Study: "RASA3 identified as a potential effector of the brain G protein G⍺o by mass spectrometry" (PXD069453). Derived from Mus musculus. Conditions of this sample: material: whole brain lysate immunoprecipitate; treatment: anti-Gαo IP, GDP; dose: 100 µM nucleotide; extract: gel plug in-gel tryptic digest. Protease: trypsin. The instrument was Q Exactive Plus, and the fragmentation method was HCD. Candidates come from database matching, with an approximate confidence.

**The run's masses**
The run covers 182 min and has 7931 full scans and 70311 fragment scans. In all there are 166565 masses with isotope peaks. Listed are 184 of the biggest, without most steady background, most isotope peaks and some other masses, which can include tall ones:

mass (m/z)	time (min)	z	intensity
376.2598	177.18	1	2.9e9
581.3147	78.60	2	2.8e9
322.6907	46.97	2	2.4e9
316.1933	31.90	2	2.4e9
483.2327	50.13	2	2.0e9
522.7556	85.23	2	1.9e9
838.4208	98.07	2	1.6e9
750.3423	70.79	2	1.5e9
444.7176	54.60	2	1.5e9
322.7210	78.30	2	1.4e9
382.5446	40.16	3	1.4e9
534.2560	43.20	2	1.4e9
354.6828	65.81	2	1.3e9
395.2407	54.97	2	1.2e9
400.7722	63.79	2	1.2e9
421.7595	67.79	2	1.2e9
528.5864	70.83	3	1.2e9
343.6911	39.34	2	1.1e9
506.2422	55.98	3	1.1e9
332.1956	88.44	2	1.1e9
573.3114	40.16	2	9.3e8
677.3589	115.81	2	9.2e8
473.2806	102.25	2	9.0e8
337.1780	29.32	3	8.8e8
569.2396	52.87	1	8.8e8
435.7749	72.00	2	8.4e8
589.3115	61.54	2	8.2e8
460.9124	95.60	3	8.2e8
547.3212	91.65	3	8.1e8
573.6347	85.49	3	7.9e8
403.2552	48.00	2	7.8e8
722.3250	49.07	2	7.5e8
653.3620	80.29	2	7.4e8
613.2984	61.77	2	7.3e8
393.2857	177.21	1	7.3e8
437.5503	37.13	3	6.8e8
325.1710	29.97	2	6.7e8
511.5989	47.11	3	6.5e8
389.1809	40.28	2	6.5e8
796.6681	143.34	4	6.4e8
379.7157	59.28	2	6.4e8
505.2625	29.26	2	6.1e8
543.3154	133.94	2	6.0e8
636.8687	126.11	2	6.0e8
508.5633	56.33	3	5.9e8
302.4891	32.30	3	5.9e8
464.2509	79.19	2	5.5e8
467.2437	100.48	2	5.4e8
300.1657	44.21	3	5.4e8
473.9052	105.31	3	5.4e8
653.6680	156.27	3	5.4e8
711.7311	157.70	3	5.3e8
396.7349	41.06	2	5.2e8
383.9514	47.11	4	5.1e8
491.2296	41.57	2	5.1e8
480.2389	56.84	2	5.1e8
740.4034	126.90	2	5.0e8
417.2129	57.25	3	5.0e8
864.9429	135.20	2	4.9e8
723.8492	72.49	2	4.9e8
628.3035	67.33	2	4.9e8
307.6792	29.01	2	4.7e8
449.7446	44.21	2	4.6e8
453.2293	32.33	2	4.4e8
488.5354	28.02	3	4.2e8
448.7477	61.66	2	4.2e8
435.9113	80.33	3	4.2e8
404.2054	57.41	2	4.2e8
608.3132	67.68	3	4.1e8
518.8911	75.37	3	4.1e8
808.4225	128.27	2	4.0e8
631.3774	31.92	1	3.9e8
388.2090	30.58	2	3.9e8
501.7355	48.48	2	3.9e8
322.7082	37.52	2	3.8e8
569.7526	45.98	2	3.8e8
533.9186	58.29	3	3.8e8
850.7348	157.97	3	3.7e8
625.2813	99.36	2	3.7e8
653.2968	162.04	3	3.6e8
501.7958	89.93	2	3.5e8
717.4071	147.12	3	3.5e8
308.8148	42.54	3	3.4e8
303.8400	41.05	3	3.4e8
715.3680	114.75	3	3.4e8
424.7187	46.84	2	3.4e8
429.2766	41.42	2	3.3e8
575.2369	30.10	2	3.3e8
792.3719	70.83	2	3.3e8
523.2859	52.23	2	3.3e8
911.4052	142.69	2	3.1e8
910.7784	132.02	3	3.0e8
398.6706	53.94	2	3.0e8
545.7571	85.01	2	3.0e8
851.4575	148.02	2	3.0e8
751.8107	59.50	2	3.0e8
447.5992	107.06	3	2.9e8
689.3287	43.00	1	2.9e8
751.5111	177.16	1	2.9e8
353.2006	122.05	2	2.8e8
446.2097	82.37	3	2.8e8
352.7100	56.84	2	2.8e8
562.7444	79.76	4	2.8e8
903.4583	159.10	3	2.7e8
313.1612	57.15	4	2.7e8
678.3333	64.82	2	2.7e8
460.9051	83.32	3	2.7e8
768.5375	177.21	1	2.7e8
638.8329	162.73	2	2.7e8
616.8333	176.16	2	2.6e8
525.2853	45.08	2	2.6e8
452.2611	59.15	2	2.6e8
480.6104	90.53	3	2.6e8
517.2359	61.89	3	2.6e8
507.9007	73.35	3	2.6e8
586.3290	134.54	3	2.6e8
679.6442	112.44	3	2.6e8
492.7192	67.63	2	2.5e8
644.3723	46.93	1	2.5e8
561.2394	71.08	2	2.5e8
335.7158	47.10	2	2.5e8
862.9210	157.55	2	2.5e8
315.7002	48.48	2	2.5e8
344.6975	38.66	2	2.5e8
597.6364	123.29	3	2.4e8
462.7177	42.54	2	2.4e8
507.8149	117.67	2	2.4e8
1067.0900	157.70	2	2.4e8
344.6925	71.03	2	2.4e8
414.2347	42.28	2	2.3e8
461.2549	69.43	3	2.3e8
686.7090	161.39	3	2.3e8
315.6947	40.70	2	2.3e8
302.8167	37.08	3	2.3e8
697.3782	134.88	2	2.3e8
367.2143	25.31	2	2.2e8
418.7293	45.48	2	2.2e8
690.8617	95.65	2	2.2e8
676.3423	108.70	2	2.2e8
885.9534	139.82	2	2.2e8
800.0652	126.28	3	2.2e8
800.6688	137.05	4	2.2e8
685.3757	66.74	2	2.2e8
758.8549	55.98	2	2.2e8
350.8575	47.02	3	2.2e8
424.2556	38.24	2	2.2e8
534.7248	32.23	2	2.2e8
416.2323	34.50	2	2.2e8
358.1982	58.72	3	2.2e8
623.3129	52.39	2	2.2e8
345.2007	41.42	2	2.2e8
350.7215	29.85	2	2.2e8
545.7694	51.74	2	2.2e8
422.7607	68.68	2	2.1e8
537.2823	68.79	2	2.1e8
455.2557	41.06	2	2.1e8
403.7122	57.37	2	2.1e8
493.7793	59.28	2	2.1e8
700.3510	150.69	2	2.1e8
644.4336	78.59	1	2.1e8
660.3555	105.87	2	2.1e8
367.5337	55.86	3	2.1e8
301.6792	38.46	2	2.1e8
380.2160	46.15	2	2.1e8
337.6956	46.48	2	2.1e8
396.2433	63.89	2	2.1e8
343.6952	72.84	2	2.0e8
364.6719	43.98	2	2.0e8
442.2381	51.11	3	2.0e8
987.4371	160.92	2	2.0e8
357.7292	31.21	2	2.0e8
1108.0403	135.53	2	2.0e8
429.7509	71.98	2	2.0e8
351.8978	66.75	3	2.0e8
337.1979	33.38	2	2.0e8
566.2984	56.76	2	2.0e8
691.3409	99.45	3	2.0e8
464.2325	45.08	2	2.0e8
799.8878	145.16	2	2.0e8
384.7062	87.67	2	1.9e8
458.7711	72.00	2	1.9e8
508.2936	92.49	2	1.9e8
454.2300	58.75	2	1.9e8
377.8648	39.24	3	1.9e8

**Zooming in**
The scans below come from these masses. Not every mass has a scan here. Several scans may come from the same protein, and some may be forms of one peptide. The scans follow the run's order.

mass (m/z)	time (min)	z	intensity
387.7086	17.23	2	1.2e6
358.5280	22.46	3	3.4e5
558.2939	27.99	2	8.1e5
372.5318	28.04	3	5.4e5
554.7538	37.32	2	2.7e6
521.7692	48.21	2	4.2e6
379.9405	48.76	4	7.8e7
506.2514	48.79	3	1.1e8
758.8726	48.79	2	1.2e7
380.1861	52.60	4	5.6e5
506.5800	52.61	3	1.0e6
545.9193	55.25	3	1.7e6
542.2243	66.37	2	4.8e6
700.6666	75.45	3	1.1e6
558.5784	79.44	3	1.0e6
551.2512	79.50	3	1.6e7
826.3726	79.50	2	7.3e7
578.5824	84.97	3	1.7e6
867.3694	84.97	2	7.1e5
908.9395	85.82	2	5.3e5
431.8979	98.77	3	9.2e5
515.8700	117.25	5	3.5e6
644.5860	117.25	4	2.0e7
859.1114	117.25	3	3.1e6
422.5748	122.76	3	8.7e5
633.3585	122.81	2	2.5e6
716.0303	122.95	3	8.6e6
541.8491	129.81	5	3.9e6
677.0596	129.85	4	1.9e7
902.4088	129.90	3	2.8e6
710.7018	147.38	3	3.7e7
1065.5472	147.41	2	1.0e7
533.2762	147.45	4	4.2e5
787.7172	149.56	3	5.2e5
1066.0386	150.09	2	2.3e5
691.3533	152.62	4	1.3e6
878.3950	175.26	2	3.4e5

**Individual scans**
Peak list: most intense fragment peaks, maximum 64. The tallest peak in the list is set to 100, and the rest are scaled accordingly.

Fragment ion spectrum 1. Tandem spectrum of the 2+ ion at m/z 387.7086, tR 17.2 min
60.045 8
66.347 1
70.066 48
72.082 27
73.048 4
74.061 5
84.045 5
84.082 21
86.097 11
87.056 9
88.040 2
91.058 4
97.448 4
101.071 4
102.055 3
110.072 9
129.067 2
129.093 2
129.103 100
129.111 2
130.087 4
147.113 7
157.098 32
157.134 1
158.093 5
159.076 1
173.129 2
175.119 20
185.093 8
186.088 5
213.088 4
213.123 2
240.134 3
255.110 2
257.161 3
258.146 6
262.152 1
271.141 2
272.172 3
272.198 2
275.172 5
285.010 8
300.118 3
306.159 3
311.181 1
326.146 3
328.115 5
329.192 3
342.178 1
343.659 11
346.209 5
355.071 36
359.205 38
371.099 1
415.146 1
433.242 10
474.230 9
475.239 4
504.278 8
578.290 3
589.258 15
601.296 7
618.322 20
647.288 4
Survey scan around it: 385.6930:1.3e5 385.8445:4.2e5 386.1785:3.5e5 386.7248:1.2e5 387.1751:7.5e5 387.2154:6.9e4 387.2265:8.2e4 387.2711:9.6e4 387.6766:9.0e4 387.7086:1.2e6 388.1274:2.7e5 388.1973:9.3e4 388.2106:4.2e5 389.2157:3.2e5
Peaks accounted for: 147.11 = y1, 275.17 = y2, 346.21 = y3, 433.24 = y4, 504.28 = y5, 618.32 = y6, 157.10 = b2, 271.14 = b3, 342.18 = b4, 130.09 = y1-NH3, 257.16 = y2-H2O, 258.15 = y2-NH3, 601.30 = y6-NH3, 129.10 = a2, 158.09 = internal NA-CO, 159.08 = internal AS, 186.09 = internal NA, 60.05 = imm S, 72.08 = imm V, 84.05 = imm Q-NH3, 84.08 = imm K-NH3, 87.06 = imm N, 101.07 = imm Q
Possible peptides:
#1 GVNASAQK - near certain, 99%
Source protein: Spectrin beta chain, non-erythrocytic 1 (Sptbn1, Q62261)

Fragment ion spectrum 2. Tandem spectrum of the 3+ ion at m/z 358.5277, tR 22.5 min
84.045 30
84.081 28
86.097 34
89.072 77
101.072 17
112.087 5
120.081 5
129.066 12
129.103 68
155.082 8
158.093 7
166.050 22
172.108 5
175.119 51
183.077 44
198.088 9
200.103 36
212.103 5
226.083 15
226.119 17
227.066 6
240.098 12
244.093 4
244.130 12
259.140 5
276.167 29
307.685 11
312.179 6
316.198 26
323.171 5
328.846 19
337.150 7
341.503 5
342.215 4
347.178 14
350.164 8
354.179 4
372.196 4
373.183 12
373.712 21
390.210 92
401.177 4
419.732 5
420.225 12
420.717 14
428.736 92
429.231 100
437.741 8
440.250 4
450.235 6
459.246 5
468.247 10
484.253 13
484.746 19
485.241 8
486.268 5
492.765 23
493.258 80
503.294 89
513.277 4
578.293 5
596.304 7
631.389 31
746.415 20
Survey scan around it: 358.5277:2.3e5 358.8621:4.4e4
Peaks accounted for: 175.12 = y1, 276.17 = y2, 390.21 = y3, 503.29 = y4, 631.39 = y5, 316.20 = y5++, 746.42 = y6, 373.71 = y6++, 437.74 = y7++, 200.10 = b2, 450.24 = b8++, 158.09 = y1-NH3, 259.14 = y2-NH3, 372.20 = y3-H2O, 373.18 = y3-NH3, 486.27 = y4-NH3, 307.69 = y5-NH3++, 428.74 = y7-H2O++, 429.23 = y7-NH3++, 492.77 = y8-H2O++, 493.26 = y8-NH3++, 183.08 = b2-NH3, 172.11 = a2, 244.09 = internal QD, 244.13 = internal DK, 84.05 = imm Q-NH3, 84.08 = imm K-NH3, 86.10 = imm L/I, 101.07 = imm Q, 112.09 = imm R-NH3
Possible peptides:
#1 AQQDKLNTR - near certain, 99%
Source protein: Spectrin beta chain, non-erythrocytic 1 (Sptbn1, Q62261)

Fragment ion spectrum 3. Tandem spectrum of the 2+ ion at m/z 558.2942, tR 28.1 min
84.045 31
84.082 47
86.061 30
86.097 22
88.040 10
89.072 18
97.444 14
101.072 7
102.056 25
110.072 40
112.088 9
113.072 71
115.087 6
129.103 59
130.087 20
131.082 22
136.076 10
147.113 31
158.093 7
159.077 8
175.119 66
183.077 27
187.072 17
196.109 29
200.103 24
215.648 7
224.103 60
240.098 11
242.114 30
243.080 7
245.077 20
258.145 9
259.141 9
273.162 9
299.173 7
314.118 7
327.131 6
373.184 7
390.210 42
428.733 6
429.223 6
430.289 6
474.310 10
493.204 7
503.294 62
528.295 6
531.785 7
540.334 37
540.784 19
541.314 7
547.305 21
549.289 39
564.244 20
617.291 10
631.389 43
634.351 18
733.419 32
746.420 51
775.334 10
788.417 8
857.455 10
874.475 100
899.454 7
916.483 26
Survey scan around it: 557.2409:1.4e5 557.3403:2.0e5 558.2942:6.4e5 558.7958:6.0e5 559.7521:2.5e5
Relative to scan 2, the neutral mass is about 42.01 Da heavier. Recurring here: that scan's y1, y3, y4, y5 and y6. Shifted by that mass: scan 2's b2 to 242.11.
Peaks accounted for: 175.12 = y1, 390.21 = y3, 503.29 = y4, 631.39 = y5, 746.42 = y6, 874.48 = y7, 242.11 = b2, 158.09 = y1-NH3, 259.14 = y2-NH3, 373.18 = y3-NH3, 857.46 = y7-NH3, 428.73 = y7-H2O++, 429.22 = y7-NH3++, 224.10 = b2-H2O, 86.06 = a1, 549.29 = precursor-H2O++, 84.05 = imm Q-NH3, 84.08 = imm K-NH3, 86.10 = imm L/I, 88.04 = imm D, 101.07 = imm Q, 112.09 = imm R-NH3
Possible peptides:
#1 (ac)-AQQDKLNTR - very likely, 90%
Source protein: Spectrin beta chain, non-erythrocytic 1 (Sptbn1, Q62261)

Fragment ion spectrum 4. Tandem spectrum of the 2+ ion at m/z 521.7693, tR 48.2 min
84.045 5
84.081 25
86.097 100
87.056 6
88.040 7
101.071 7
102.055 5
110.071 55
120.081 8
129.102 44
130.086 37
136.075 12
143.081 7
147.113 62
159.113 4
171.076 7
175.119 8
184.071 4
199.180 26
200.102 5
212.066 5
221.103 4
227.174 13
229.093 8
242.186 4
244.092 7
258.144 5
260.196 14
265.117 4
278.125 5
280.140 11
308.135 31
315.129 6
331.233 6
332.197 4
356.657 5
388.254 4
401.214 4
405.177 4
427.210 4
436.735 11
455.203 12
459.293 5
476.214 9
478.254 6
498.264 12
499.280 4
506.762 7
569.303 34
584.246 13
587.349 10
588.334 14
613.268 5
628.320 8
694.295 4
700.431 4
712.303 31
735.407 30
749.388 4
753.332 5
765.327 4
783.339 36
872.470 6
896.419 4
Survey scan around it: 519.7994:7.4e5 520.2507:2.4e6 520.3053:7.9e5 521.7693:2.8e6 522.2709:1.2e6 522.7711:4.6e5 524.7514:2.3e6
Peaks accounted for: 147.11 = y1, 260.20 = y2, 331.23 = y3, 459.29 = y4, 588.33 = y5, 735.41 = y6, 436.74 = y7++, 171.08 = b2, 308.14 = b3, 455.20 = b4, 584.25 = b5, 712.30 = b6, 356.66 = b6++, 783.34 = b7, 896.42 = b8, 129.10 = y1-H2O, 130.09 = y1-NH3, 242.19 = y2-H2O, 694.30 = b6-H2O, 765.33 = b7-H2O, 143.08 = a2, 280.14 = a3, 427.21 = a4, 200.10 = internal QA, 405.18 = internal FEQ, 476.21 = internal FEQA, 84.05 = imm E-H2O, 84.08 = imm K-NH3, 86.10 = imm L/I, 101.07 = imm Q, 102.06 = imm E, 110.07 = imm H, 120.08 = imm F
Possible peptides:
#1 (+26)-SGHFEQAIK - likely, 75%
Source protein: Spectrin beta chain, non-erythrocytic 1 (Sptbn1, Q62261), if the peptide is right

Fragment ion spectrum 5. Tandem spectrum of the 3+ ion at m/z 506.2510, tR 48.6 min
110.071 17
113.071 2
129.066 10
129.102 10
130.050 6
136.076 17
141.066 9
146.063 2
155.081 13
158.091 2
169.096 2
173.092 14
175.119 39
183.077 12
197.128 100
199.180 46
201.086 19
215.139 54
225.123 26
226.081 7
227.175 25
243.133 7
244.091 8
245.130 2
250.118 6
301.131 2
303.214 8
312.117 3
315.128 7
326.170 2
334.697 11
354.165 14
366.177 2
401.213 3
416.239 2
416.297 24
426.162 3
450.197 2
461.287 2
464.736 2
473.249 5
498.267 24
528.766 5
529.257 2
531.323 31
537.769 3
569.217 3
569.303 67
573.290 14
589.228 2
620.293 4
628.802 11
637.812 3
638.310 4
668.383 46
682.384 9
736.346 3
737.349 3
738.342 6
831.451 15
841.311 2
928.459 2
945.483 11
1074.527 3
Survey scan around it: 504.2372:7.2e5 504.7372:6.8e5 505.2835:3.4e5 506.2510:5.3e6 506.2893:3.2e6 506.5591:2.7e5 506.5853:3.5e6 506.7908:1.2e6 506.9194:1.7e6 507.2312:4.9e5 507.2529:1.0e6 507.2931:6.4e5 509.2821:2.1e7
Peaks accounted for: 175.12 = y1, 303.21 = y2, 416.30 = y3, 531.32 = y4, 668.38 = y5, 334.70 = y5++, 831.45 = y6, 945.48 = y7, 473.25 = y7++, 1074.53 = y8, 537.77 = y8++, 573.29 = y9++, 637.81 = y10++, 243.13 = b2, 158.09 = y1-NH3, 928.46 = y7-NH3, 464.74 = y7-NH3++, 528.77 = y8-H2O++, 529.26 = y8-NH3++, 628.80 = y10-H2O++, 225.12 = b2-H2O, 354.17 = b3-H2O, 215.14 = a2, 173.09 = internal EA-CO, 183.08 = internal EA-H2O, 201.09 = internal EA, 226.08 = internal EN-H2O, 244.09 = internal EN, 301.13 = internal YH, 315.13 = internal AEN, 366.18 = internal HDI, 110.07 = imm H, 136.08 = imm Y, 638.31 = y10++ 13C
Possible peptides:
#1 ELEAENYHDIKR - near certain, 99%
Source protein: Spectrin beta chain, non-erythrocytic 1 (Sptbn1, Q62261)

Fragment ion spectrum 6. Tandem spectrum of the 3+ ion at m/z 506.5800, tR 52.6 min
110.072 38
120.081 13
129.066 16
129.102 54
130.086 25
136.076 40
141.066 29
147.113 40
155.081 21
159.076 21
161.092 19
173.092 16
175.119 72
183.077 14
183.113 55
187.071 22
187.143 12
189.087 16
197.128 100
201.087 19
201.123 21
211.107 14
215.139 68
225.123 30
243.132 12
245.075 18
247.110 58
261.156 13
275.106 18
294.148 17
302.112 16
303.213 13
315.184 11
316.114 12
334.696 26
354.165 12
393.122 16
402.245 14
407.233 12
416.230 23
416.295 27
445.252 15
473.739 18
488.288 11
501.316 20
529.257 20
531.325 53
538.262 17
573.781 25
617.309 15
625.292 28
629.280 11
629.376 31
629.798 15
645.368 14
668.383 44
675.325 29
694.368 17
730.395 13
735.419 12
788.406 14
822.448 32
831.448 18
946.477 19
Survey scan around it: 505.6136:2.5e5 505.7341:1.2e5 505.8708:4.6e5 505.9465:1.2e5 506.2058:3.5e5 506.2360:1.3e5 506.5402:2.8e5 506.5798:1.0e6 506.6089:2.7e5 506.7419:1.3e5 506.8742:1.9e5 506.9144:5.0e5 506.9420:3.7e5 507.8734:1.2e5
Against scan 5, the neutral mass is about 0.99 Da heavier. Recurring here: scan 5's b2, y1, y2, y3, y4, y5, y5++ and y6. Shifted by that mass, divided by the ion's charge: that scan's y7 to 946.48, y7++ to 473.74, y8++ to 538.26, y9++ to 573.78.
Peaks accounted for: 175.12 = y1, 303.21 = y2, 416.30 = y3, 531.33 = y4, 668.38 = y5, 334.70 = y5++, 831.45 = y6, 416.23 = y6++, 946.48 = y7, 473.74 = y7++, 538.26 = y8++, 573.78 = y9++, 243.13 = b2, 529.26 = y8-H2O++, 225.12 = b2-H2O, 354.17 = b3-H2O, 215.14 = a2, 316.11 = internal AEN(deam), 110.07 = imm H, 136.08 = imm Y
Possible peptides:
#1 ELEAEN(deam)YHDIKR - near certain, 99%
Source protein: Spectrin beta chain, non-erythrocytic 1 (Sptbn1, Q62261)

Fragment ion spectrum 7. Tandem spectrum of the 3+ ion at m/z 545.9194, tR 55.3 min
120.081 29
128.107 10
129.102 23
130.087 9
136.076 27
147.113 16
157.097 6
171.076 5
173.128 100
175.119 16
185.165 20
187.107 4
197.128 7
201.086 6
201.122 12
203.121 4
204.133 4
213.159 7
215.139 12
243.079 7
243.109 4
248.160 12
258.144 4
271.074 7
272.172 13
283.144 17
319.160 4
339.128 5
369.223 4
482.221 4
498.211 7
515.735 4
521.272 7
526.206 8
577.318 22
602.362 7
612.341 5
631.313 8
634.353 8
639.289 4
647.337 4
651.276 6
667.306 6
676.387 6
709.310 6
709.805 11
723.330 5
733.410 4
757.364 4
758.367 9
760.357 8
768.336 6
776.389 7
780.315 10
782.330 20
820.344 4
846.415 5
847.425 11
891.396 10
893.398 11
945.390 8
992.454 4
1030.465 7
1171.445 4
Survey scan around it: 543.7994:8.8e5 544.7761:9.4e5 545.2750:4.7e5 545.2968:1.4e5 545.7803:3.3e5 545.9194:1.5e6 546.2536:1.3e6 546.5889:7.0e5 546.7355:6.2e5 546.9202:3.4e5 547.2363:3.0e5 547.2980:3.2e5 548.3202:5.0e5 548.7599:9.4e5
Peaks accounted for: 147.11 = y1, 248.16 = y2, 651.28 = y5, 780.32 = y6, 893.40 = y7, 1030.47 = y8, 515.74 = y8++, 201.12 = b2, 129.10 = y1-H2O, 130.09 = y1-NH3, 709.31 = y11-H2O++, 709.81 = y11-NH3++, 173.13 = a2, 136.08 = imm Y
Possible peptides:
#1 SIQNYHLEC(cam)NETK - near certain, 99%
Source protein: Spectrin beta chain, non-erythrocytic 1 (Sptbn1, Q62261)

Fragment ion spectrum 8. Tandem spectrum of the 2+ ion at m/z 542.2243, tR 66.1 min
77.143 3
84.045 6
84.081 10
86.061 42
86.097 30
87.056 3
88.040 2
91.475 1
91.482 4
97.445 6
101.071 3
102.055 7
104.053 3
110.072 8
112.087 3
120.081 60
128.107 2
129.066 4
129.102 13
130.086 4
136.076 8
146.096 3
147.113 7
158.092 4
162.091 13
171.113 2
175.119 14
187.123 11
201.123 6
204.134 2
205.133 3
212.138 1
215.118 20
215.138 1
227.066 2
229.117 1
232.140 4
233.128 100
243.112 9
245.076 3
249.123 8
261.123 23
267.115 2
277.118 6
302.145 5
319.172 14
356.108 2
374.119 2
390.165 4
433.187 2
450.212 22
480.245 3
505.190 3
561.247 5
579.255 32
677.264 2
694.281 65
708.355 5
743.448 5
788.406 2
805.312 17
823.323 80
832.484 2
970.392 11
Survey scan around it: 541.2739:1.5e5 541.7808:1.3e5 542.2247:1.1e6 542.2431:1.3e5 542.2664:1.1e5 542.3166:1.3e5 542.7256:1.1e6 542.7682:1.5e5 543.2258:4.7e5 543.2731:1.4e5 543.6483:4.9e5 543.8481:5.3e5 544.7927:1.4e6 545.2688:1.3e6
Peaks accounted for: 175.12 = y1, 232.14 = y2, 319.17 = y3, 450.21 = y4, 579.26 = y5, 694.28 = y6, 823.32 = y7, 970.39 = y8, 261.12 = b2, 390.17 = b3, 505.19 = b4, 158.09 = y1-NH3, 302.15 = y3-NH3, 433.19 = y4-NH3, 561.25 = y5-H2O, 805.31 = y7-H2O, 243.11 = b2-H2O, 86.06 = a1, 233.13 = a2, 227.07 = internal ED-H2O, 245.08 = internal ED, 249.12 = internal FE-CO, 277.12 = internal FE, 356.11 = internal EDE-H2O, 374.12 = internal EDE, 84.05 = imm E-H2O, 88.04 = imm D, 102.06 = imm E, 104.05 = imm M, 112.09 = imm R-NH3, 120.08 = imm F
Possible peptides:
#1 (ac)-AFEDEMSGR - very likely, 85%
Source protein: Spectrin beta chain, non-erythrocytic 1 (Sptbn1, Q62261)

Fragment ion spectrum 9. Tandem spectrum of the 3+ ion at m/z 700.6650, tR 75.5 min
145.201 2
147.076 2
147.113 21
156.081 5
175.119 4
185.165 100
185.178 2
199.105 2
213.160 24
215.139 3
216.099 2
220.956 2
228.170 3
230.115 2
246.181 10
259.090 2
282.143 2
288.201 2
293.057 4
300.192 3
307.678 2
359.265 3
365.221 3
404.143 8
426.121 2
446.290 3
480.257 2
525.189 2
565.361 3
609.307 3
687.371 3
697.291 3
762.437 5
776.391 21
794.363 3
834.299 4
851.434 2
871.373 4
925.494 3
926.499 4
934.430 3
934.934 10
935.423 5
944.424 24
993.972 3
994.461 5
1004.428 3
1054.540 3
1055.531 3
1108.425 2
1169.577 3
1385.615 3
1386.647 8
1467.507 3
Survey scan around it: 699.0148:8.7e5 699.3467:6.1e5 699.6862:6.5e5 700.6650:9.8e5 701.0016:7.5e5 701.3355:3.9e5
Peaks accounted for: 147.11 = y1, 246.18 = y2, 359.27 = y3, 446.29 = y4, 762.44 = y7, 925.49 = y8, 1054.54 = y9, 1169.58 = y10, 944.42 = y17++, 993.97 = y18++, 213.16 = b2, 300.19 = b3, 794.36 = b8, 871.37 = b16++, 228.17 = y2-H2O, 215.14 = y4-NH3++, 935.42 = y17-H2O++, 185.17 = a2, 216.10 = internal QS, 230.12 = internal TQ, 426.12 = internal SSND(na)
Possible peptides:
#1 IVSSNDVGHDEYSTQSLVK, carrying a sodium ion in place of a proton (+21.982 Da) at an undetermined site - very likely, 90%
Source protein: Spectrin beta chain, non-erythrocytic 1 (Sptbn1, Q62261)

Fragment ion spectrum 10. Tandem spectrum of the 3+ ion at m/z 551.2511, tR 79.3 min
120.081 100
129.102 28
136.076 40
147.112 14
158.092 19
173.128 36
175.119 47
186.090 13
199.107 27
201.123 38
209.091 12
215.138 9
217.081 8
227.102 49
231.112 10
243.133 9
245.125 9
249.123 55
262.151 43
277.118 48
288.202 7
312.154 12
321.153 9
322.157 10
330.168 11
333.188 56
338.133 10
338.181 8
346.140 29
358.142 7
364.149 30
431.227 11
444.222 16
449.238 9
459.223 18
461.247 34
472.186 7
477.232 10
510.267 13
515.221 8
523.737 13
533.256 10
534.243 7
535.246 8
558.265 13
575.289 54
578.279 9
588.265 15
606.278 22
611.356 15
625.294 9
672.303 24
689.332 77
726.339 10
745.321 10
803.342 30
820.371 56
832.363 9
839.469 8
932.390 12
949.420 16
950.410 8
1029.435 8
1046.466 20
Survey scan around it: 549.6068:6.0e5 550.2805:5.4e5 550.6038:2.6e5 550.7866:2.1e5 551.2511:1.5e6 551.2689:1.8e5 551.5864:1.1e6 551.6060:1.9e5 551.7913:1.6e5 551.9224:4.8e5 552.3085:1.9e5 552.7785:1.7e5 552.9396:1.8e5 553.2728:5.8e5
Peaks accounted for: 175.12 = y1, 262.15 = y2, 333.19 = y3, 461.25 = y4, 575.29 = y5, 689.33 = y6, 820.37 = y7, 949.42 = y8, 1046.47 = y9, 523.74 = y9++, 277.12 = b2, 364.15 = b3, 477.23 = b4, 606.28 = b5, 832.36 = b7, 158.09 = y1-NH3, 245.13 = y2-NH3, 444.22 = y4-NH3, 558.27 = y5-NH3, 672.30 = y6-NH3, 803.34 = y7-NH3, 932.39 = y8-NH3, 1029.44 = y9-NH3, 515.22 = y9-NH3++, 346.14 = b3-H2O, 459.22 = b4-H2O, 249.12 = a2, 449.24 = a4, 578.28 = a5, 173.13 = internal SL-CO, 199.11 = internal EP-CO, 201.12 = internal SL, 209.09 = internal EP-H2O, 215.14 = internal LE-CO, 217.08 = internal ES, 227.10 = internal EP, 243.13 = internal LE, 312.15 = internal ESL-H2O, 330.17 = internal ESL, 358.14 = internal PEM, 472.19 = internal PEMN, 120.08 = imm F
Possible peptides:
#1 FESLEPEMNNQASR - near certain, 99%
Source protein: Spectrin beta chain, non-erythrocytic 1 (Sptbn1, Q62261)

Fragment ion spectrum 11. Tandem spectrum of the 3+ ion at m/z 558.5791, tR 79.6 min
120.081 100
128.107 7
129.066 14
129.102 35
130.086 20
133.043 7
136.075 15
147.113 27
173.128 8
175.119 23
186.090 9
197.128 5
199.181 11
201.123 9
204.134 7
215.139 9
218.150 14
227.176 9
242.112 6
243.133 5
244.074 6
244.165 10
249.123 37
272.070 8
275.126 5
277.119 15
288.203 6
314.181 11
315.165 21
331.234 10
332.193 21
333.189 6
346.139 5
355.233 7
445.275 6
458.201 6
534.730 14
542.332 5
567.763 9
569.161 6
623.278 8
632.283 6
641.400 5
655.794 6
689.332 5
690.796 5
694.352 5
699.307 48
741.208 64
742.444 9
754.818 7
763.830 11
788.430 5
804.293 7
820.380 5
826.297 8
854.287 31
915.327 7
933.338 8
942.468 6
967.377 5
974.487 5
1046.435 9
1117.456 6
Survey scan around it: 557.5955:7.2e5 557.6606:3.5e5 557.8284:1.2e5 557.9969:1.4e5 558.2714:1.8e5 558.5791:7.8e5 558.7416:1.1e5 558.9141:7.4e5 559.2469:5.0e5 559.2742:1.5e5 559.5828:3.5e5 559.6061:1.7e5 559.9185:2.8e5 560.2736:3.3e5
Compared with scan 10, this peptide measures about 21.98 Da heavier. Shared peaks include that scan's b2, y1, y3, y6 and y7. Shifted by that mass, divided by the ion's charge: that scan's y9++ to 534.73.
Peaks accounted for: 175.12 = y1, 333.19 = y3, 689.33 = y6, 820.38 = y7, 534.73 = y9++, 655.79 = y11++, 699.31 = y12++, 763.83 = y13++, 277.12 = b2, 690.80 = y12-NH3++, 754.82 = y13-H2O++, 346.14 = b3-H2O, 967.38 = b8-H2O, 249.12 = a2, 120.08 = imm F
Possible peptides:
#1 FESLEPEMNNQASR + a sodium ion in place of a proton (+21.982 Da) (site open) - very likely, 90%
Source protein: Spectrin beta chain, non-erythrocytic 1 (Sptbn1, Q62261)

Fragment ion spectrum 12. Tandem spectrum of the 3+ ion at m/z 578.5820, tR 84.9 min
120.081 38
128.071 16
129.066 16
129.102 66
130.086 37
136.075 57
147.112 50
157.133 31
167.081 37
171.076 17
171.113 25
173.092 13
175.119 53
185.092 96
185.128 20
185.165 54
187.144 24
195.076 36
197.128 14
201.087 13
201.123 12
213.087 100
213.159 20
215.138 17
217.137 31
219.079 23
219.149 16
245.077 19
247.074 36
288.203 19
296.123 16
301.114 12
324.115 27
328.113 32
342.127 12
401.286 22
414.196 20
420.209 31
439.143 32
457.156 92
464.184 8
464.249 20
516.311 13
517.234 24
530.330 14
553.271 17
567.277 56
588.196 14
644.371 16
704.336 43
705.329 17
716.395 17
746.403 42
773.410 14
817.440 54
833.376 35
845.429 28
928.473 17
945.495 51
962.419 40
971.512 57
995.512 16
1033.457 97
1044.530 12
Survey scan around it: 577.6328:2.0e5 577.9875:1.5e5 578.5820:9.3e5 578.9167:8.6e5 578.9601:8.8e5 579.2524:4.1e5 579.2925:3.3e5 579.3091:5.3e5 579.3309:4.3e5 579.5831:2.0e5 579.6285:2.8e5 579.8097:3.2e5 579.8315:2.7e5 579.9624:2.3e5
Peaks accounted for: 147.11 = y1, 420.21 = y4, 567.28 = y5, 704.34 = y6, 833.38 = y7, 962.42 = y8, 1033.46 = y9, 517.23 = y9++, 213.09 = b2, 342.13 = b3, 457.16 = b4, 588.20 = b5, 129.10 = y1-H2O, 130.09 = y1-NH3, 173.09 = y3-H2O++, 195.08 = b2-H2O, 324.12 = b3-H2O, 439.14 = b4-H2O, 128.07 = a1, 185.09 = a2, 157.13 = internal IA-CO, 185.13 = internal IA, 201.09 = internal AE, 219.08 = internal DM-CO, 245.08 = internal ED, 247.07 = internal DM, 120.08 = imm F
Possible peptides:
#1 (+26)-EGEDMIAEEHFGSEK - very likely, 90%
Source protein: Spectrin beta chain, non-erythrocytic 1 (Sptbn1, Q62261)

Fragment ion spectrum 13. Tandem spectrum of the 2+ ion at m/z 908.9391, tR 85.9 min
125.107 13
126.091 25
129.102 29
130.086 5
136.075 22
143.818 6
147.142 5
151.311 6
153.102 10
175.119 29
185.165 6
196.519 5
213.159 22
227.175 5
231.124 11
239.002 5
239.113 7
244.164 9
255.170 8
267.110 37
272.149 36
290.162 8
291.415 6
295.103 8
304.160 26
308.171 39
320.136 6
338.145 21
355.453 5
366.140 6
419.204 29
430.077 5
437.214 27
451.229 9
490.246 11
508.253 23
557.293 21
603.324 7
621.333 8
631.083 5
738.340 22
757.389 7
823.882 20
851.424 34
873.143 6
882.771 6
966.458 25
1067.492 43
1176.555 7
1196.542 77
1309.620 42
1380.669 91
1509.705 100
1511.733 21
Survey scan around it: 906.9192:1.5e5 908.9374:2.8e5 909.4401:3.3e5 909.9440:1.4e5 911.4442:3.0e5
Peaks accounted for: 175.12 = y1, 304.16 = y2, 738.34 = y6, 1067.49 = y9, 1196.54 = y10, 1309.62 = y11, 1380.67 = y12, 1509.71 = y13, 823.88 = y14++, 308.17 = b2, 437.21 = b3, 508.25 = b4, 621.33 = b5, 851.42 = b7, 966.46 = b8, 290.16 = b2-H2O, 419.20 = b3-H2O, 490.25 = b4-H2O, 603.32 = b5-H2O, 239.11 = internal HE-CO, 267.11 = internal HE, 320.14 = internal HEA-H2O, 338.15 = internal HEA, 451.23 = internal HEAI, 136.08 = imm Y
Possible peptides:
#1 (ac)-KHEAIETDIAAYEER - likely, 80%
#2 K(ac)HEAIETDIAAYEER - long shot, 10%
Too few site-determining ions to place the modification firmly.
Source protein: Spectrin beta chain, non-erythrocytic 1 (Sptbn1, Q62261)

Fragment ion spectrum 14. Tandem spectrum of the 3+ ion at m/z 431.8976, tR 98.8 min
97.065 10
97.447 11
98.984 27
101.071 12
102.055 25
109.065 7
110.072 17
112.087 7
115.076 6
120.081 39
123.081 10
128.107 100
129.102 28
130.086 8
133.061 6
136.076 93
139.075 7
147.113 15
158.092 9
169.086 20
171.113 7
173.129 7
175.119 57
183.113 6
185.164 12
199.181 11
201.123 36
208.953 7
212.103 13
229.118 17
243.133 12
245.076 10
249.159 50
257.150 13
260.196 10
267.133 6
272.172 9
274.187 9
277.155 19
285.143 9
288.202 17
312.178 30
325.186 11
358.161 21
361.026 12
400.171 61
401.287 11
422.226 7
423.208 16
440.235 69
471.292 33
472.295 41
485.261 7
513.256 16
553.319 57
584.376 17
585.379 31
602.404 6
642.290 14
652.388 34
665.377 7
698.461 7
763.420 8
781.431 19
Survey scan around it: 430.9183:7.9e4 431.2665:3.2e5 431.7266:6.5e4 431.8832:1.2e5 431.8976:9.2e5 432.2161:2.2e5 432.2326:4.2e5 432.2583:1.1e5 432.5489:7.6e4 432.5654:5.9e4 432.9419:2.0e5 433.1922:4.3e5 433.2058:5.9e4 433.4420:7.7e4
Peaks accounted for: 175.12 = y1, 312.18 = y2, 440.24 = y3, 553.32 = y4, 652.39 = y5, 781.43 = y6, 285.14 = b2, 400.17 = b3, 513.26 = b4, 642.29 = b5, 158.09 = y1-NH3, 422.23 = y3-H2O, 423.21 = y3-NH3, 763.42 = y6-H2O, 267.13 = b2-H2O, 128.11 = a1, 257.15 = a2, 485.26 = a4, 201.12 = internal DL-CO, 229.12 = internal DL, 243.13 = internal LE, 245.08 = internal ED, 358.16 = internal EDL, 101.07 = imm Q, 102.06 = imm E, 110.07 = imm H, 112.09 = imm R-NH3
Possible peptides:
#1 (ac)-LEDLEVIQHR - very likely, 85%
Source protein: Spectrin beta chain, non-erythrocytic 1 (Sptbn1, Q62261)

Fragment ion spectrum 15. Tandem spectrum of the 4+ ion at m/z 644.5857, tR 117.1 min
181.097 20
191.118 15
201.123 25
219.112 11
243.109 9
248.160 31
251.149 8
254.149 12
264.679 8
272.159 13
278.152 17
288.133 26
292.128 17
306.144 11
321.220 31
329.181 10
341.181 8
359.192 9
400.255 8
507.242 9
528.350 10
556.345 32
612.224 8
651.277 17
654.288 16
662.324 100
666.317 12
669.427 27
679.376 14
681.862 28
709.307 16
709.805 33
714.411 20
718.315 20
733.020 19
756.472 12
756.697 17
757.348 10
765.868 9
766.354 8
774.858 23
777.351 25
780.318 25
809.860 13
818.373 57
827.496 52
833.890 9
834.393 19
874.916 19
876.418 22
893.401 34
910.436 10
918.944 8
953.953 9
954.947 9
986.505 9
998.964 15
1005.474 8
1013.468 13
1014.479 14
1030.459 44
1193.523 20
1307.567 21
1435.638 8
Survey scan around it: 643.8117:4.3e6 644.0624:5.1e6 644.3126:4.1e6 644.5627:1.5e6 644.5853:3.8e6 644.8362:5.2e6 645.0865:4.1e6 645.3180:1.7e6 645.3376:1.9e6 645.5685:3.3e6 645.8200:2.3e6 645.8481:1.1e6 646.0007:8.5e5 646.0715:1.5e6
Against scan 7, this peptide measures about 939.58 Da heavier. Recurring here: that scan's y2, y5, y6, y7 and y8.
Peaks accounted for: 248.16 = y2, 651.28 = y5, 780.32 = y6, 893.40 = y7, 1030.46 = y8, 1193.52 = y9, 1307.57 = y10, 654.29 = y10++, 1435.64 = y11, 718.32 = y11++, 774.86 = y12++, 818.37 = y13++, 874.92 = y14++, 910.44 = y15++, 953.95 = y16++, 556.35 = b5, 669.43 = b6, 827.50 = b8, 359.19 = y3-H2O, 709.31 = y11-H2O++, 709.81 = y11-NH3++, 809.86 = y13-NH3++, 528.35 = a5, 201.12 = internal LS, 243.11 = internal QN, 251.15 = internal HL, 254.15 = internal LSA-H2O, 272.16 = internal LSA, 329.18 = internal SIQ
Possible peptides:
#1 KKDALLSALSIQNYHLEC(cam)NETK - near certain, 99%
Source protein: Spectrin beta chain, non-erythrocytic 1 (Sptbn1, Q62261)

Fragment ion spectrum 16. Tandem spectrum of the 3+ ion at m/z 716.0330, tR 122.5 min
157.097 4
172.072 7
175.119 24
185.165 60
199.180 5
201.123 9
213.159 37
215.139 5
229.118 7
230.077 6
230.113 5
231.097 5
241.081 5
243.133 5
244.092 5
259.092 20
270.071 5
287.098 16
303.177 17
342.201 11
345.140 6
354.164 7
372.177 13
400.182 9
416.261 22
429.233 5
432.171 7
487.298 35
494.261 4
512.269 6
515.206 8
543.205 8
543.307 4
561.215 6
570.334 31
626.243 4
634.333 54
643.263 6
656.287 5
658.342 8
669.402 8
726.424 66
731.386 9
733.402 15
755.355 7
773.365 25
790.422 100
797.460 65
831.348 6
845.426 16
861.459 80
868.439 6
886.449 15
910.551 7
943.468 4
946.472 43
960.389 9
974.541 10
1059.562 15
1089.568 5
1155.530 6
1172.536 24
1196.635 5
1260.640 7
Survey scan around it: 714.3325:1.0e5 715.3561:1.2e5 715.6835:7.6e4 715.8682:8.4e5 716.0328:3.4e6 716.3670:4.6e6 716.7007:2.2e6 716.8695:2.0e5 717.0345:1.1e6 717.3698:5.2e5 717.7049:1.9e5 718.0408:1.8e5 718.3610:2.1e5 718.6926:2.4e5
Peaks accounted for: 175.12 = y1, 303.18 = y2, 416.26 = y3, 487.30 = y4, 634.33 = y5, 733.40 = y6, 790.42 = y7, 861.46 = y8, 974.54 = y9, 1089.57 = y10, 1260.64 = y12, 213.16 = b2, 342.20 = b3, 429.23 = b4, 658.34 = b6, 773.37 = b7, 886.45 = b8, 943.47 = b9, 1172.54 = b11, 570.33 = y5-CH4SO, 669.40 = y6-CH4SO, 726.42 = y7-CH4SO, 797.46 = y8-CH4SO, 1196.64 = y12-CH4SO, 512.27 = b5-H2O, 755.36 = b7-H2O, 868.44 = b8-H2O, 185.17 = a2, 157.10 = internal GV, 172.07 = internal GN, 201.12 = internal DL-CO, 215.14 = internal IE-CO, 229.12 = internal DL, 230.08 = internal ND, 230.11 = internal TQ, 243.13 = internal IE, 244.09 = internal QD, 287.10 = internal GND, 345.14 = internal TQD, 400.18 = internal DLGN, 432.17 = internal STQD
Possible peptides:
#1 VIESTQDLGNDLAGVM(ox)ALQR - near certain, 99%
Source protein: Spectrin beta chain, non-erythrocytic 1 (Sptbn1, Q62261)

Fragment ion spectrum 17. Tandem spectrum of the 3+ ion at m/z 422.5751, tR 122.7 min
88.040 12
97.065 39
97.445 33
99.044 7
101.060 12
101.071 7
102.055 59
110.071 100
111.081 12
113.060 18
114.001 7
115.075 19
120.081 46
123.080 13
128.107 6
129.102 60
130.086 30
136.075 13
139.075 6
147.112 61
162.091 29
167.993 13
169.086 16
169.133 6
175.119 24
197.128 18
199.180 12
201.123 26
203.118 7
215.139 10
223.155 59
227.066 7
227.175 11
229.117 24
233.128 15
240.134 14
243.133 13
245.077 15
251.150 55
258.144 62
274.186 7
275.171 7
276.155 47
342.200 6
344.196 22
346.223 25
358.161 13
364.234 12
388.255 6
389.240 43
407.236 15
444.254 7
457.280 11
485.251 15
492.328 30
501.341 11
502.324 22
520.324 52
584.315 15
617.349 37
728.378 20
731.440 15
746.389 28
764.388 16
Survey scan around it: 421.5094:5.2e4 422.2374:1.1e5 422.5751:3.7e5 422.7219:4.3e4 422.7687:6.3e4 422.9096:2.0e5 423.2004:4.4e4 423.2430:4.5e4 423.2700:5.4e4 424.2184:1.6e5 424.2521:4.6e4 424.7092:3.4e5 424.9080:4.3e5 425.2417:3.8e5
Peaks accounted for: 147.11 = y1, 276.16 = y2, 389.24 = y3, 502.32 = y4, 617.35 = y5, 746.39 = y6, 251.15 = b2, 364.23 = b3, 520.32 = b5, 764.39 = b7, 129.10 = y1-H2O, 130.09 = y1-NH3, 258.14 = y2-H2O, 728.38 = y6-H2O, 346.22 = b3-H2O, 223.16 = a2, 492.33 = a5, 199.18 = internal LL-CO, 201.12 = internal VE-CO, 215.14 = internal LQ(deam)-CO, 227.07 = internal ED-H2O, 227.18 = internal LL, 229.12 = internal VE, 243.13 = internal LQ(deam), 245.08 = internal ED, 342.20 = internal DLL, 358.16 = internal EDL, 88.04 = imm D, 102.06 = imm E, 110.07 = imm H
Possible peptides:
#1 HLLGVEDLLQ(deam)K - near certain, 98%
Source protein: Spectrin beta chain, non-erythrocytic 1 (Sptbn1, Q62261)

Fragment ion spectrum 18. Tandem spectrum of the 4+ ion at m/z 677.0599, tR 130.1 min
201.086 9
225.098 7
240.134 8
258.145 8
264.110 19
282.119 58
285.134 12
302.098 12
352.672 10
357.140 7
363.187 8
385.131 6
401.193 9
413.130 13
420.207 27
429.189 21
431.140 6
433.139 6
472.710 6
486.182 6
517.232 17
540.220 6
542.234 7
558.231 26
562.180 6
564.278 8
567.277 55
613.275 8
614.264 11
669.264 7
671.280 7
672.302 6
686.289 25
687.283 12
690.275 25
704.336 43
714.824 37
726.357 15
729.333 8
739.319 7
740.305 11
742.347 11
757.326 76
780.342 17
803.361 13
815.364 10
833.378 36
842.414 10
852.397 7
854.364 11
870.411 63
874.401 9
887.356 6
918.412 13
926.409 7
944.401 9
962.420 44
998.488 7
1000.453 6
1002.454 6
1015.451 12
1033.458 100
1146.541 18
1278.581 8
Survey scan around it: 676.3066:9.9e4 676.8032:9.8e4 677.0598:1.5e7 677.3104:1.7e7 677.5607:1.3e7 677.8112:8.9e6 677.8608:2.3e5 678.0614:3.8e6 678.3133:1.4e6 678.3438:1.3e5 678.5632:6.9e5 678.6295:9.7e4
Relative to scan 12, the neutral mass is about 971.49 Da heavier. Shared peaks include scan 12's y4, y5, y6, y7, y8, y9 and y9++.
Peaks accounted for: 363.19 = y3, 420.21 = y4, 567.28 = y5, 704.34 = y6, 352.67 = y6++, 833.38 = y7, 962.42 = y8, 1033.46 = y9, 517.23 = y9++, 1146.54 = y10, 854.36 = y15++, 918.41 = y16++, 282.12 = b3, 429.19 = b4, 558.23 = b5, 686.29 = b6, 757.33 = b7, 870.41 = b8, 564.28 = b10++, 714.82 = b13++, 780.34 = b14++, 258.15 = y2-H2O, 815.36 = y7-H2O, 472.71 = y8-H2O++, 1015.45 = y9-H2O, 264.11 = b3-H2O, 540.22 = b5-H2O, 669.26 = b6-NH3, 739.32 = b7-H2O, 740.31 = b7-NH3, 852.40 = b8-H2O, 401.19 = a4, 729.33 = a7, 842.41 = a8, 201.09 = internal AE, 285.13 = internal HF, 302.10 = internal GED, 431.14 = internal EGED, 433.14 = internal GEDM, 542.23 = internal HFEQ
Possible peptides:
#1 SGHFEQAIKEGEDMIAEEHFGSEK - near certain, 99%
Source protein: Spectrin beta chain, non-erythrocytic 1 (Sptbn1, Q62261)

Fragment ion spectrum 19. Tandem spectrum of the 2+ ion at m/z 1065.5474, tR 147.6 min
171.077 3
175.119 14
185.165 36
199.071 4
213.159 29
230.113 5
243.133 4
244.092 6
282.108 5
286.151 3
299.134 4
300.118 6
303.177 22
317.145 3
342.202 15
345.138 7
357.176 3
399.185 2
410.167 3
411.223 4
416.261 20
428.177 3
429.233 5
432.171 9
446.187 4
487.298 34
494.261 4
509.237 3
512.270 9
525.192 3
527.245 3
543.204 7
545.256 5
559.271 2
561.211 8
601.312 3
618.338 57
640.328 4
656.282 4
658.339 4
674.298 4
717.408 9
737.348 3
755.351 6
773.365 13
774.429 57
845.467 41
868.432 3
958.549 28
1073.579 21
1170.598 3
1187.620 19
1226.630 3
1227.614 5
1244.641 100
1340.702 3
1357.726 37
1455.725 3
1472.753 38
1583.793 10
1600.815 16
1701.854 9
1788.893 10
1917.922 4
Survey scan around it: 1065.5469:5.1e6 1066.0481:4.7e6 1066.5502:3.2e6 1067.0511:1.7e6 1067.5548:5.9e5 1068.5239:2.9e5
Against scan 16, the neutral mass is about 16.00 Da lighter. The peaks in common include scan 16's b3, b4, b6, b7, y1, y2, y3 and y4. Shifted by that mass: scan 16's y5 to 618.34, y6 to 717.41, y7 to 774.43, y8 to 845.47, y9 to 958.55.
Peaks accounted for: 175.12 = y1, 303.18 = y2, 416.26 = y3, 487.30 = y4, 618.34 = y5, 717.41 = y6, 774.43 = y7, 845.47 = y8, 958.55 = y9, 1073.58 = y10, 1187.62 = y11, 1244.64 = y12, 1357.73 = y13, 1472.75 = y14, 1600.82 = y15, 1701.85 = y16, 1788.89 = y17, 1917.92 = y18, 213.16 = b2, 342.20 = b3, 429.23 = b4, 658.34 = b6, 773.37 = b7, 286.15 = y2-NH3, 601.31 = y5-NH3, 1170.60 = y11-NH3, 1226.63 = y12-H2O, 1227.61 = y12-NH3, 1340.70 = y13-NH3, 1455.73 = y14-NH3, 1583.79 = y15-NH3, 411.22 = b4-H2O, 512.27 = b5-H2O, 640.33 = b6-H2O, 755.35 = b7-H2O, 868.43 = b8-H2O, 185.17 = a2, 230.11 = internal TQ, 243.13 = internal IE, 244.09 = internal QD, 299.13 = internal STQ-H2O, 317.15 = internal STQ, 345.14 = internal TQD, 357.18 = internal QDL, 432.17 = internal STQD, 446.19 = internal ESTQ
Possible peptides:
#1 VIESTQDLGNDLAGVMALQR - near certain, 99%
Source protein: Spectrin beta chain, non-erythrocytic 1 (Sptbn1, Q62261)

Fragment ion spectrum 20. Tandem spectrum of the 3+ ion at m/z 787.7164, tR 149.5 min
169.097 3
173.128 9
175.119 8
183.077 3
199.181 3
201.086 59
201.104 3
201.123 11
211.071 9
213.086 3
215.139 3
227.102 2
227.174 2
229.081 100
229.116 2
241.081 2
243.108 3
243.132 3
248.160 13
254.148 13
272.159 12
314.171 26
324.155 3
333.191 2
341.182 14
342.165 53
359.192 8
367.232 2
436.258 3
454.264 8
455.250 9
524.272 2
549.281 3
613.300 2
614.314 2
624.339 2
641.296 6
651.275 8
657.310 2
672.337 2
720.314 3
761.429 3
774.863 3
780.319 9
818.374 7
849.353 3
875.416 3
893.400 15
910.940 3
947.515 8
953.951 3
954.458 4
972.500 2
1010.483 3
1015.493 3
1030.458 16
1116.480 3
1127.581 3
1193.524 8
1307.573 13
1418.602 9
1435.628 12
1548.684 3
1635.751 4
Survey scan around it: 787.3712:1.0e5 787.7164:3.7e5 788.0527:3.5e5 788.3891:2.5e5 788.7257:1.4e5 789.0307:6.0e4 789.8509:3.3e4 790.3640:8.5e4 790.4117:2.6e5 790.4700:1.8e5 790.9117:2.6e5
Relative to scan 15, the neutral mass is about 214.19 Da lighter. The peaks in common include that scan's y7, y8, y9, y10, y11, y12++, y13++ and y16++. Shifted by that mass: that scan's b5 to 342.17 (b3 here), b6 to 455.25 (b4 here).
Peaks accounted for: 248.16 = y2, 651.28 = y5, 780.32 = y6, 893.40 = y7, 1030.46 = y8, 1193.52 = y9, 1307.57 = y10, 1435.63 = y11, 774.86 = y12++, 1635.75 = y13, 818.37 = y13++, 953.95 = y16++, 1010.48 = y17++, 229.08 = b2, 342.17 = b3, 455.25 = b4, 359.19 = y3-H2O, 1418.60 = y11-NH3, 211.07 = b2-H2O, 324.16 = b3-H2O, 524.27 = b5-H2O, 201.09 = a2, 314.17 = a3, 173.13 = internal LS-CO, 199.18 = internal LL-CO, 201.12 = internal LS, 215.14 = internal LE-CO, 227.17 = internal LL, 243.11 = internal QN, 243.13 = internal LE, 254.15 = internal LSA-H2O, 272.16 = internal LSA, 954.46 = y16++ 13C
Possible peptides:
#1 (ac)-DALLSALSIQNYHLEC(cam)NETK - very likely, 85%
Source protein: Spectrin beta chain, non-erythrocytic 1 (Sptbn1, Q62261)

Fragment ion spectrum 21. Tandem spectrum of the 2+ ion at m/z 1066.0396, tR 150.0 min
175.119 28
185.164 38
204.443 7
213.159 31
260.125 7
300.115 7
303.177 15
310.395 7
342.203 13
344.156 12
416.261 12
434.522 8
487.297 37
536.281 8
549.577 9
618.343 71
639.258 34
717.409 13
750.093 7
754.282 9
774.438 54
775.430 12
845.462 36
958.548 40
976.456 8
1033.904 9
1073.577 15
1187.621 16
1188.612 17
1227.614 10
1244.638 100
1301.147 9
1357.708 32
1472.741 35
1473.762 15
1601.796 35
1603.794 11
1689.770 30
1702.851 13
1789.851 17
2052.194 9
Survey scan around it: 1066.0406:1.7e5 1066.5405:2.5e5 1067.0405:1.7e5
Relative to scan 19, this peptide measures about 0.98 Da heavier. Shared peaks include scan 19's y7, y8, y9, y10, y11, y12, y13 and y14. Shifted by that mass: that scan's y15 to 1601.80, y16 to 1702.85, y17 to 1789.85.
Peaks accounted for: 175.12 = y1, 303.18 = y2, 416.26 = y3, 487.30 = y4, 618.34 = y5, 717.41 = y6, 774.44 = y7, 845.46 = y8, 958.55 = y9, 1073.58 = y10, 1187.62 = y11, 1244.64 = y12, 1357.71 = y13, 1472.74 = y14, 1601.80 = y15, 1702.85 = y16, 1789.85 = y17, 213.16 = b2, 342.20 = b3, 1227.61 = y12-NH3, 185.16 = a2
Possible peptides:
#1 VIESTQ(deam)DLGNDLAGVMALQR - near certain, 99%
Source protein: Spectrin beta chain, non-erythrocytic 1 (Sptbn1, Q62261)

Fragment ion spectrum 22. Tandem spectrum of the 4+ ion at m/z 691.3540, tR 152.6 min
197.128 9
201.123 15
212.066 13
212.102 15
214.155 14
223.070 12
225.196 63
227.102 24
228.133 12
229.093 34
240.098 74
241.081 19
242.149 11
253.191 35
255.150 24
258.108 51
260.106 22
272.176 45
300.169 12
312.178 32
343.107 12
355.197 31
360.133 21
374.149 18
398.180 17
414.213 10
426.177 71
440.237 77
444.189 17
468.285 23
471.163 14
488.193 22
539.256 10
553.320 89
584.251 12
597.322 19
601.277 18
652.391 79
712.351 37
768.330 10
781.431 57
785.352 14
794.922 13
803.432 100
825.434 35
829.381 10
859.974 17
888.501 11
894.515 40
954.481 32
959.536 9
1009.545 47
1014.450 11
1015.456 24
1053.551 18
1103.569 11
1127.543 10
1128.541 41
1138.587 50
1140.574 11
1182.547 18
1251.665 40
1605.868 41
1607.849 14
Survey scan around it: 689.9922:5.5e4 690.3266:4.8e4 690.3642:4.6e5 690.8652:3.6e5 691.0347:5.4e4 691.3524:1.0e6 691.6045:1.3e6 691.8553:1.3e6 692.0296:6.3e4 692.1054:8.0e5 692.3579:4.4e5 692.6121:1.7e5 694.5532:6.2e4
Relative to scan 14, the neutral mass is about 1468.72 Da heavier. Shared peaks include that scan's y2, y3, y4, y5 and y6.
Peaks accounted for: 312.18 = y2, 440.24 = y3, 553.32 = y4, 652.39 = y5, 781.43 = y6, 894.52 = y7, 1009.55 = y8, 1138.59 = y9, 1251.67 = y10, 1605.87 = y13, 803.43 = y13++, 859.97 = y14++, 1103.57 = y18++, 258.11 = b2, 444.19 = b3, 785.35 = b6, 794.92 = y13-NH3++, 240.10 = b2-H2O, 241.08 = b2-NH3, 426.18 = b3-H2O, 539.26 = b4-H2O, 768.33 = b6-NH3, 214.16 = internal QI-CO, 227.10 = internal PE, 228.13 = internal LN, 229.09 = internal NN, 242.15 = internal QI, 260.11 = internal MQ, 272.18 = internal WL-CO, 300.17 = internal WL, 355.20 = internal PEK, 360.13 = internal NNM, 374.15 = internal NMQ, 414.21 = internal WLN, 468.29 = internal IPEK, 488.19 = internal NNMQ, 597.32 = internal PEKLE, 712.35 = internal PEKLED
Possible peptides:
#1 EQWLNNMQIPEKLEDLEVIQHR - near certain, 99%
Source protein: Spectrin beta chain, non-erythrocytic 1 (Sptbn1, Q62261)

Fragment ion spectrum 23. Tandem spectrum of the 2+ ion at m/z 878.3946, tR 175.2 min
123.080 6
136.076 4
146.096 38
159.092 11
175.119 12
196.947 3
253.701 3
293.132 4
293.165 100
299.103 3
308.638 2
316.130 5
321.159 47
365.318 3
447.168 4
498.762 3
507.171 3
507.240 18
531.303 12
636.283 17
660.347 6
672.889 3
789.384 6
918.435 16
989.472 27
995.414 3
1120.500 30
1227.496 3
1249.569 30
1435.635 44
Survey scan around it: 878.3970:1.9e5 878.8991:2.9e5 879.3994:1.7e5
Peaks accounted for: 175.12 = y1, 531.30 = y4, 660.35 = y5, 789.38 = y6, 918.44 = y7, 989.47 = y8, 1120.50 = y9, 1249.57 = y10, 1435.64 = y11, 321.16 = b2, 507.24 = b3, 636.28 = b4, 146.10 = a1, 293.17 = a2, 316.13 = internal WE, 447.17 = internal WEM, 159.09 = imm W
Possible peptides:
#1 (+26)-FFWEMAEEEGWIR - likely, 80%
Source protein: Spectrin beta chain, non-erythrocytic 1 (Sptbn1, Q62261), if the peptide is right

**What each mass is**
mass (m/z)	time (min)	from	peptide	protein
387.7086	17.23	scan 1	GVNASAQK	Sptbn1
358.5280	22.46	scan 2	AQQDKLNTR	Sptbn1
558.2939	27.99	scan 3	(ac)-AQQDKLNTR	Sptbn1
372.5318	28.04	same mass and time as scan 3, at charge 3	(ac)-AQQDKLNTR	Sptbn1
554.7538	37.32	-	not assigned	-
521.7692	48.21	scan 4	(+26)-SGHFEQAIK (uncertain)	Sptbn1, if the peptide is right
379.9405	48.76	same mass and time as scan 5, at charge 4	ELEAENYHDIKR	Sptbn1
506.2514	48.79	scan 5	ELEAENYHDIKR	Sptbn1
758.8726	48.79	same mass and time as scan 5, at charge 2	ELEAENYHDIKR	Sptbn1
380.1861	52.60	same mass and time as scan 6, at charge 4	ELEAEN(deam)YHDIKR	Sptbn1
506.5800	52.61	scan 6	ELEAEN(deam)YHDIKR	Sptbn1
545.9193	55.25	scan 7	SIQNYHLEC(cam)NETK	Sptbn1
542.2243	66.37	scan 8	(ac)-AFEDEMSGR	Sptbn1
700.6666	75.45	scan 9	IVSSNDVGHDEYSTQSLVK and a sodium ion in place of a proton (+21.982 Da), position not fixed by the fragments	Sptbn1
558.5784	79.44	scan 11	FESLEPEMNNQASR + a sodium ion in place of a proton (+21.982 Da) (site open)	Sptbn1
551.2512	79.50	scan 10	FESLEPEMNNQASR	Sptbn1
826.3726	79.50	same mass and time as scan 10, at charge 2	FESLEPEMNNQASR	Sptbn1
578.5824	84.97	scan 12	(+26)-EGEDMIAEEHFGSEK	Sptbn1
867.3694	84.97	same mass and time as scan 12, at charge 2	(+26)-EGEDMIAEEHFGSEK	Sptbn1
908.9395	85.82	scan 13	(ac)-KHEAIETDIAAYEER (site uncertain)	Sptbn1
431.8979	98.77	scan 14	(ac)-LEDLEVIQHR	Sptbn1
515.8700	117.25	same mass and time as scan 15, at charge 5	KKDALLSALSIQNYHLEC(cam)NETK	Sptbn1
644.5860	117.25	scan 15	KKDALLSALSIQNYHLEC(cam)NETK	Sptbn1
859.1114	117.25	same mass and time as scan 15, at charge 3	KKDALLSALSIQNYHLEC(cam)NETK	Sptbn1
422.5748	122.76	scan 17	HLLGVEDLLQ(deam)K	Sptbn1
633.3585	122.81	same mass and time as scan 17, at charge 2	HLLGVEDLLQ(deam)K	Sptbn1
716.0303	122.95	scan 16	VIESTQDLGNDLAGVM(ox)ALQR	Sptbn1
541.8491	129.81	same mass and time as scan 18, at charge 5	SGHFEQAIKEGEDMIAEEHFGSEK	Sptbn1
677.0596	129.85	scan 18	SGHFEQAIKEGEDMIAEEHFGSEK	Sptbn1
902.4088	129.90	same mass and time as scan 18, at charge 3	SGHFEQAIKEGEDMIAEEHFGSEK	Sptbn1
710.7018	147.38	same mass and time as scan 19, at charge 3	VIESTQDLGNDLAGVMALQR	Sptbn1
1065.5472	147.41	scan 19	VIESTQDLGNDLAGVMALQR	Sptbn1
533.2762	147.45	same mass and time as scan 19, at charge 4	VIESTQDLGNDLAGVMALQR	Sptbn1
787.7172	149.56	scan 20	(ac)-DALLSALSIQNYHLEC(cam)NETK	Sptbn1
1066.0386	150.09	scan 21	VIESTQ(deam)DLGNDLAGVMALQR	Sptbn1
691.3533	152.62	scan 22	EQWLNNMQIPEKLEDLEVIQHR	Sptbn1
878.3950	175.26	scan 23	(+26)-FFWEMAEEEGWIR (uncertain)	Sptbn1, if the peptide is right

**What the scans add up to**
- Scans 1, 2, 3, 5, 6, 7, 8, 9, 10, 11, 12, 13, 14, 15, 16, 17, 18, 19, 20, 21 and 22: 16 peptides of Spectrin beta chain, non-erythrocytic 1 (Sptbn1, Q62261). These scans cover residues 463-477, 487-498, 559-569, 586-593, 682-714, 766-784, 869-904, 928-936, 947-968 and 977-996 of its 2363 residues. Scans 4 and 23 may belong here too.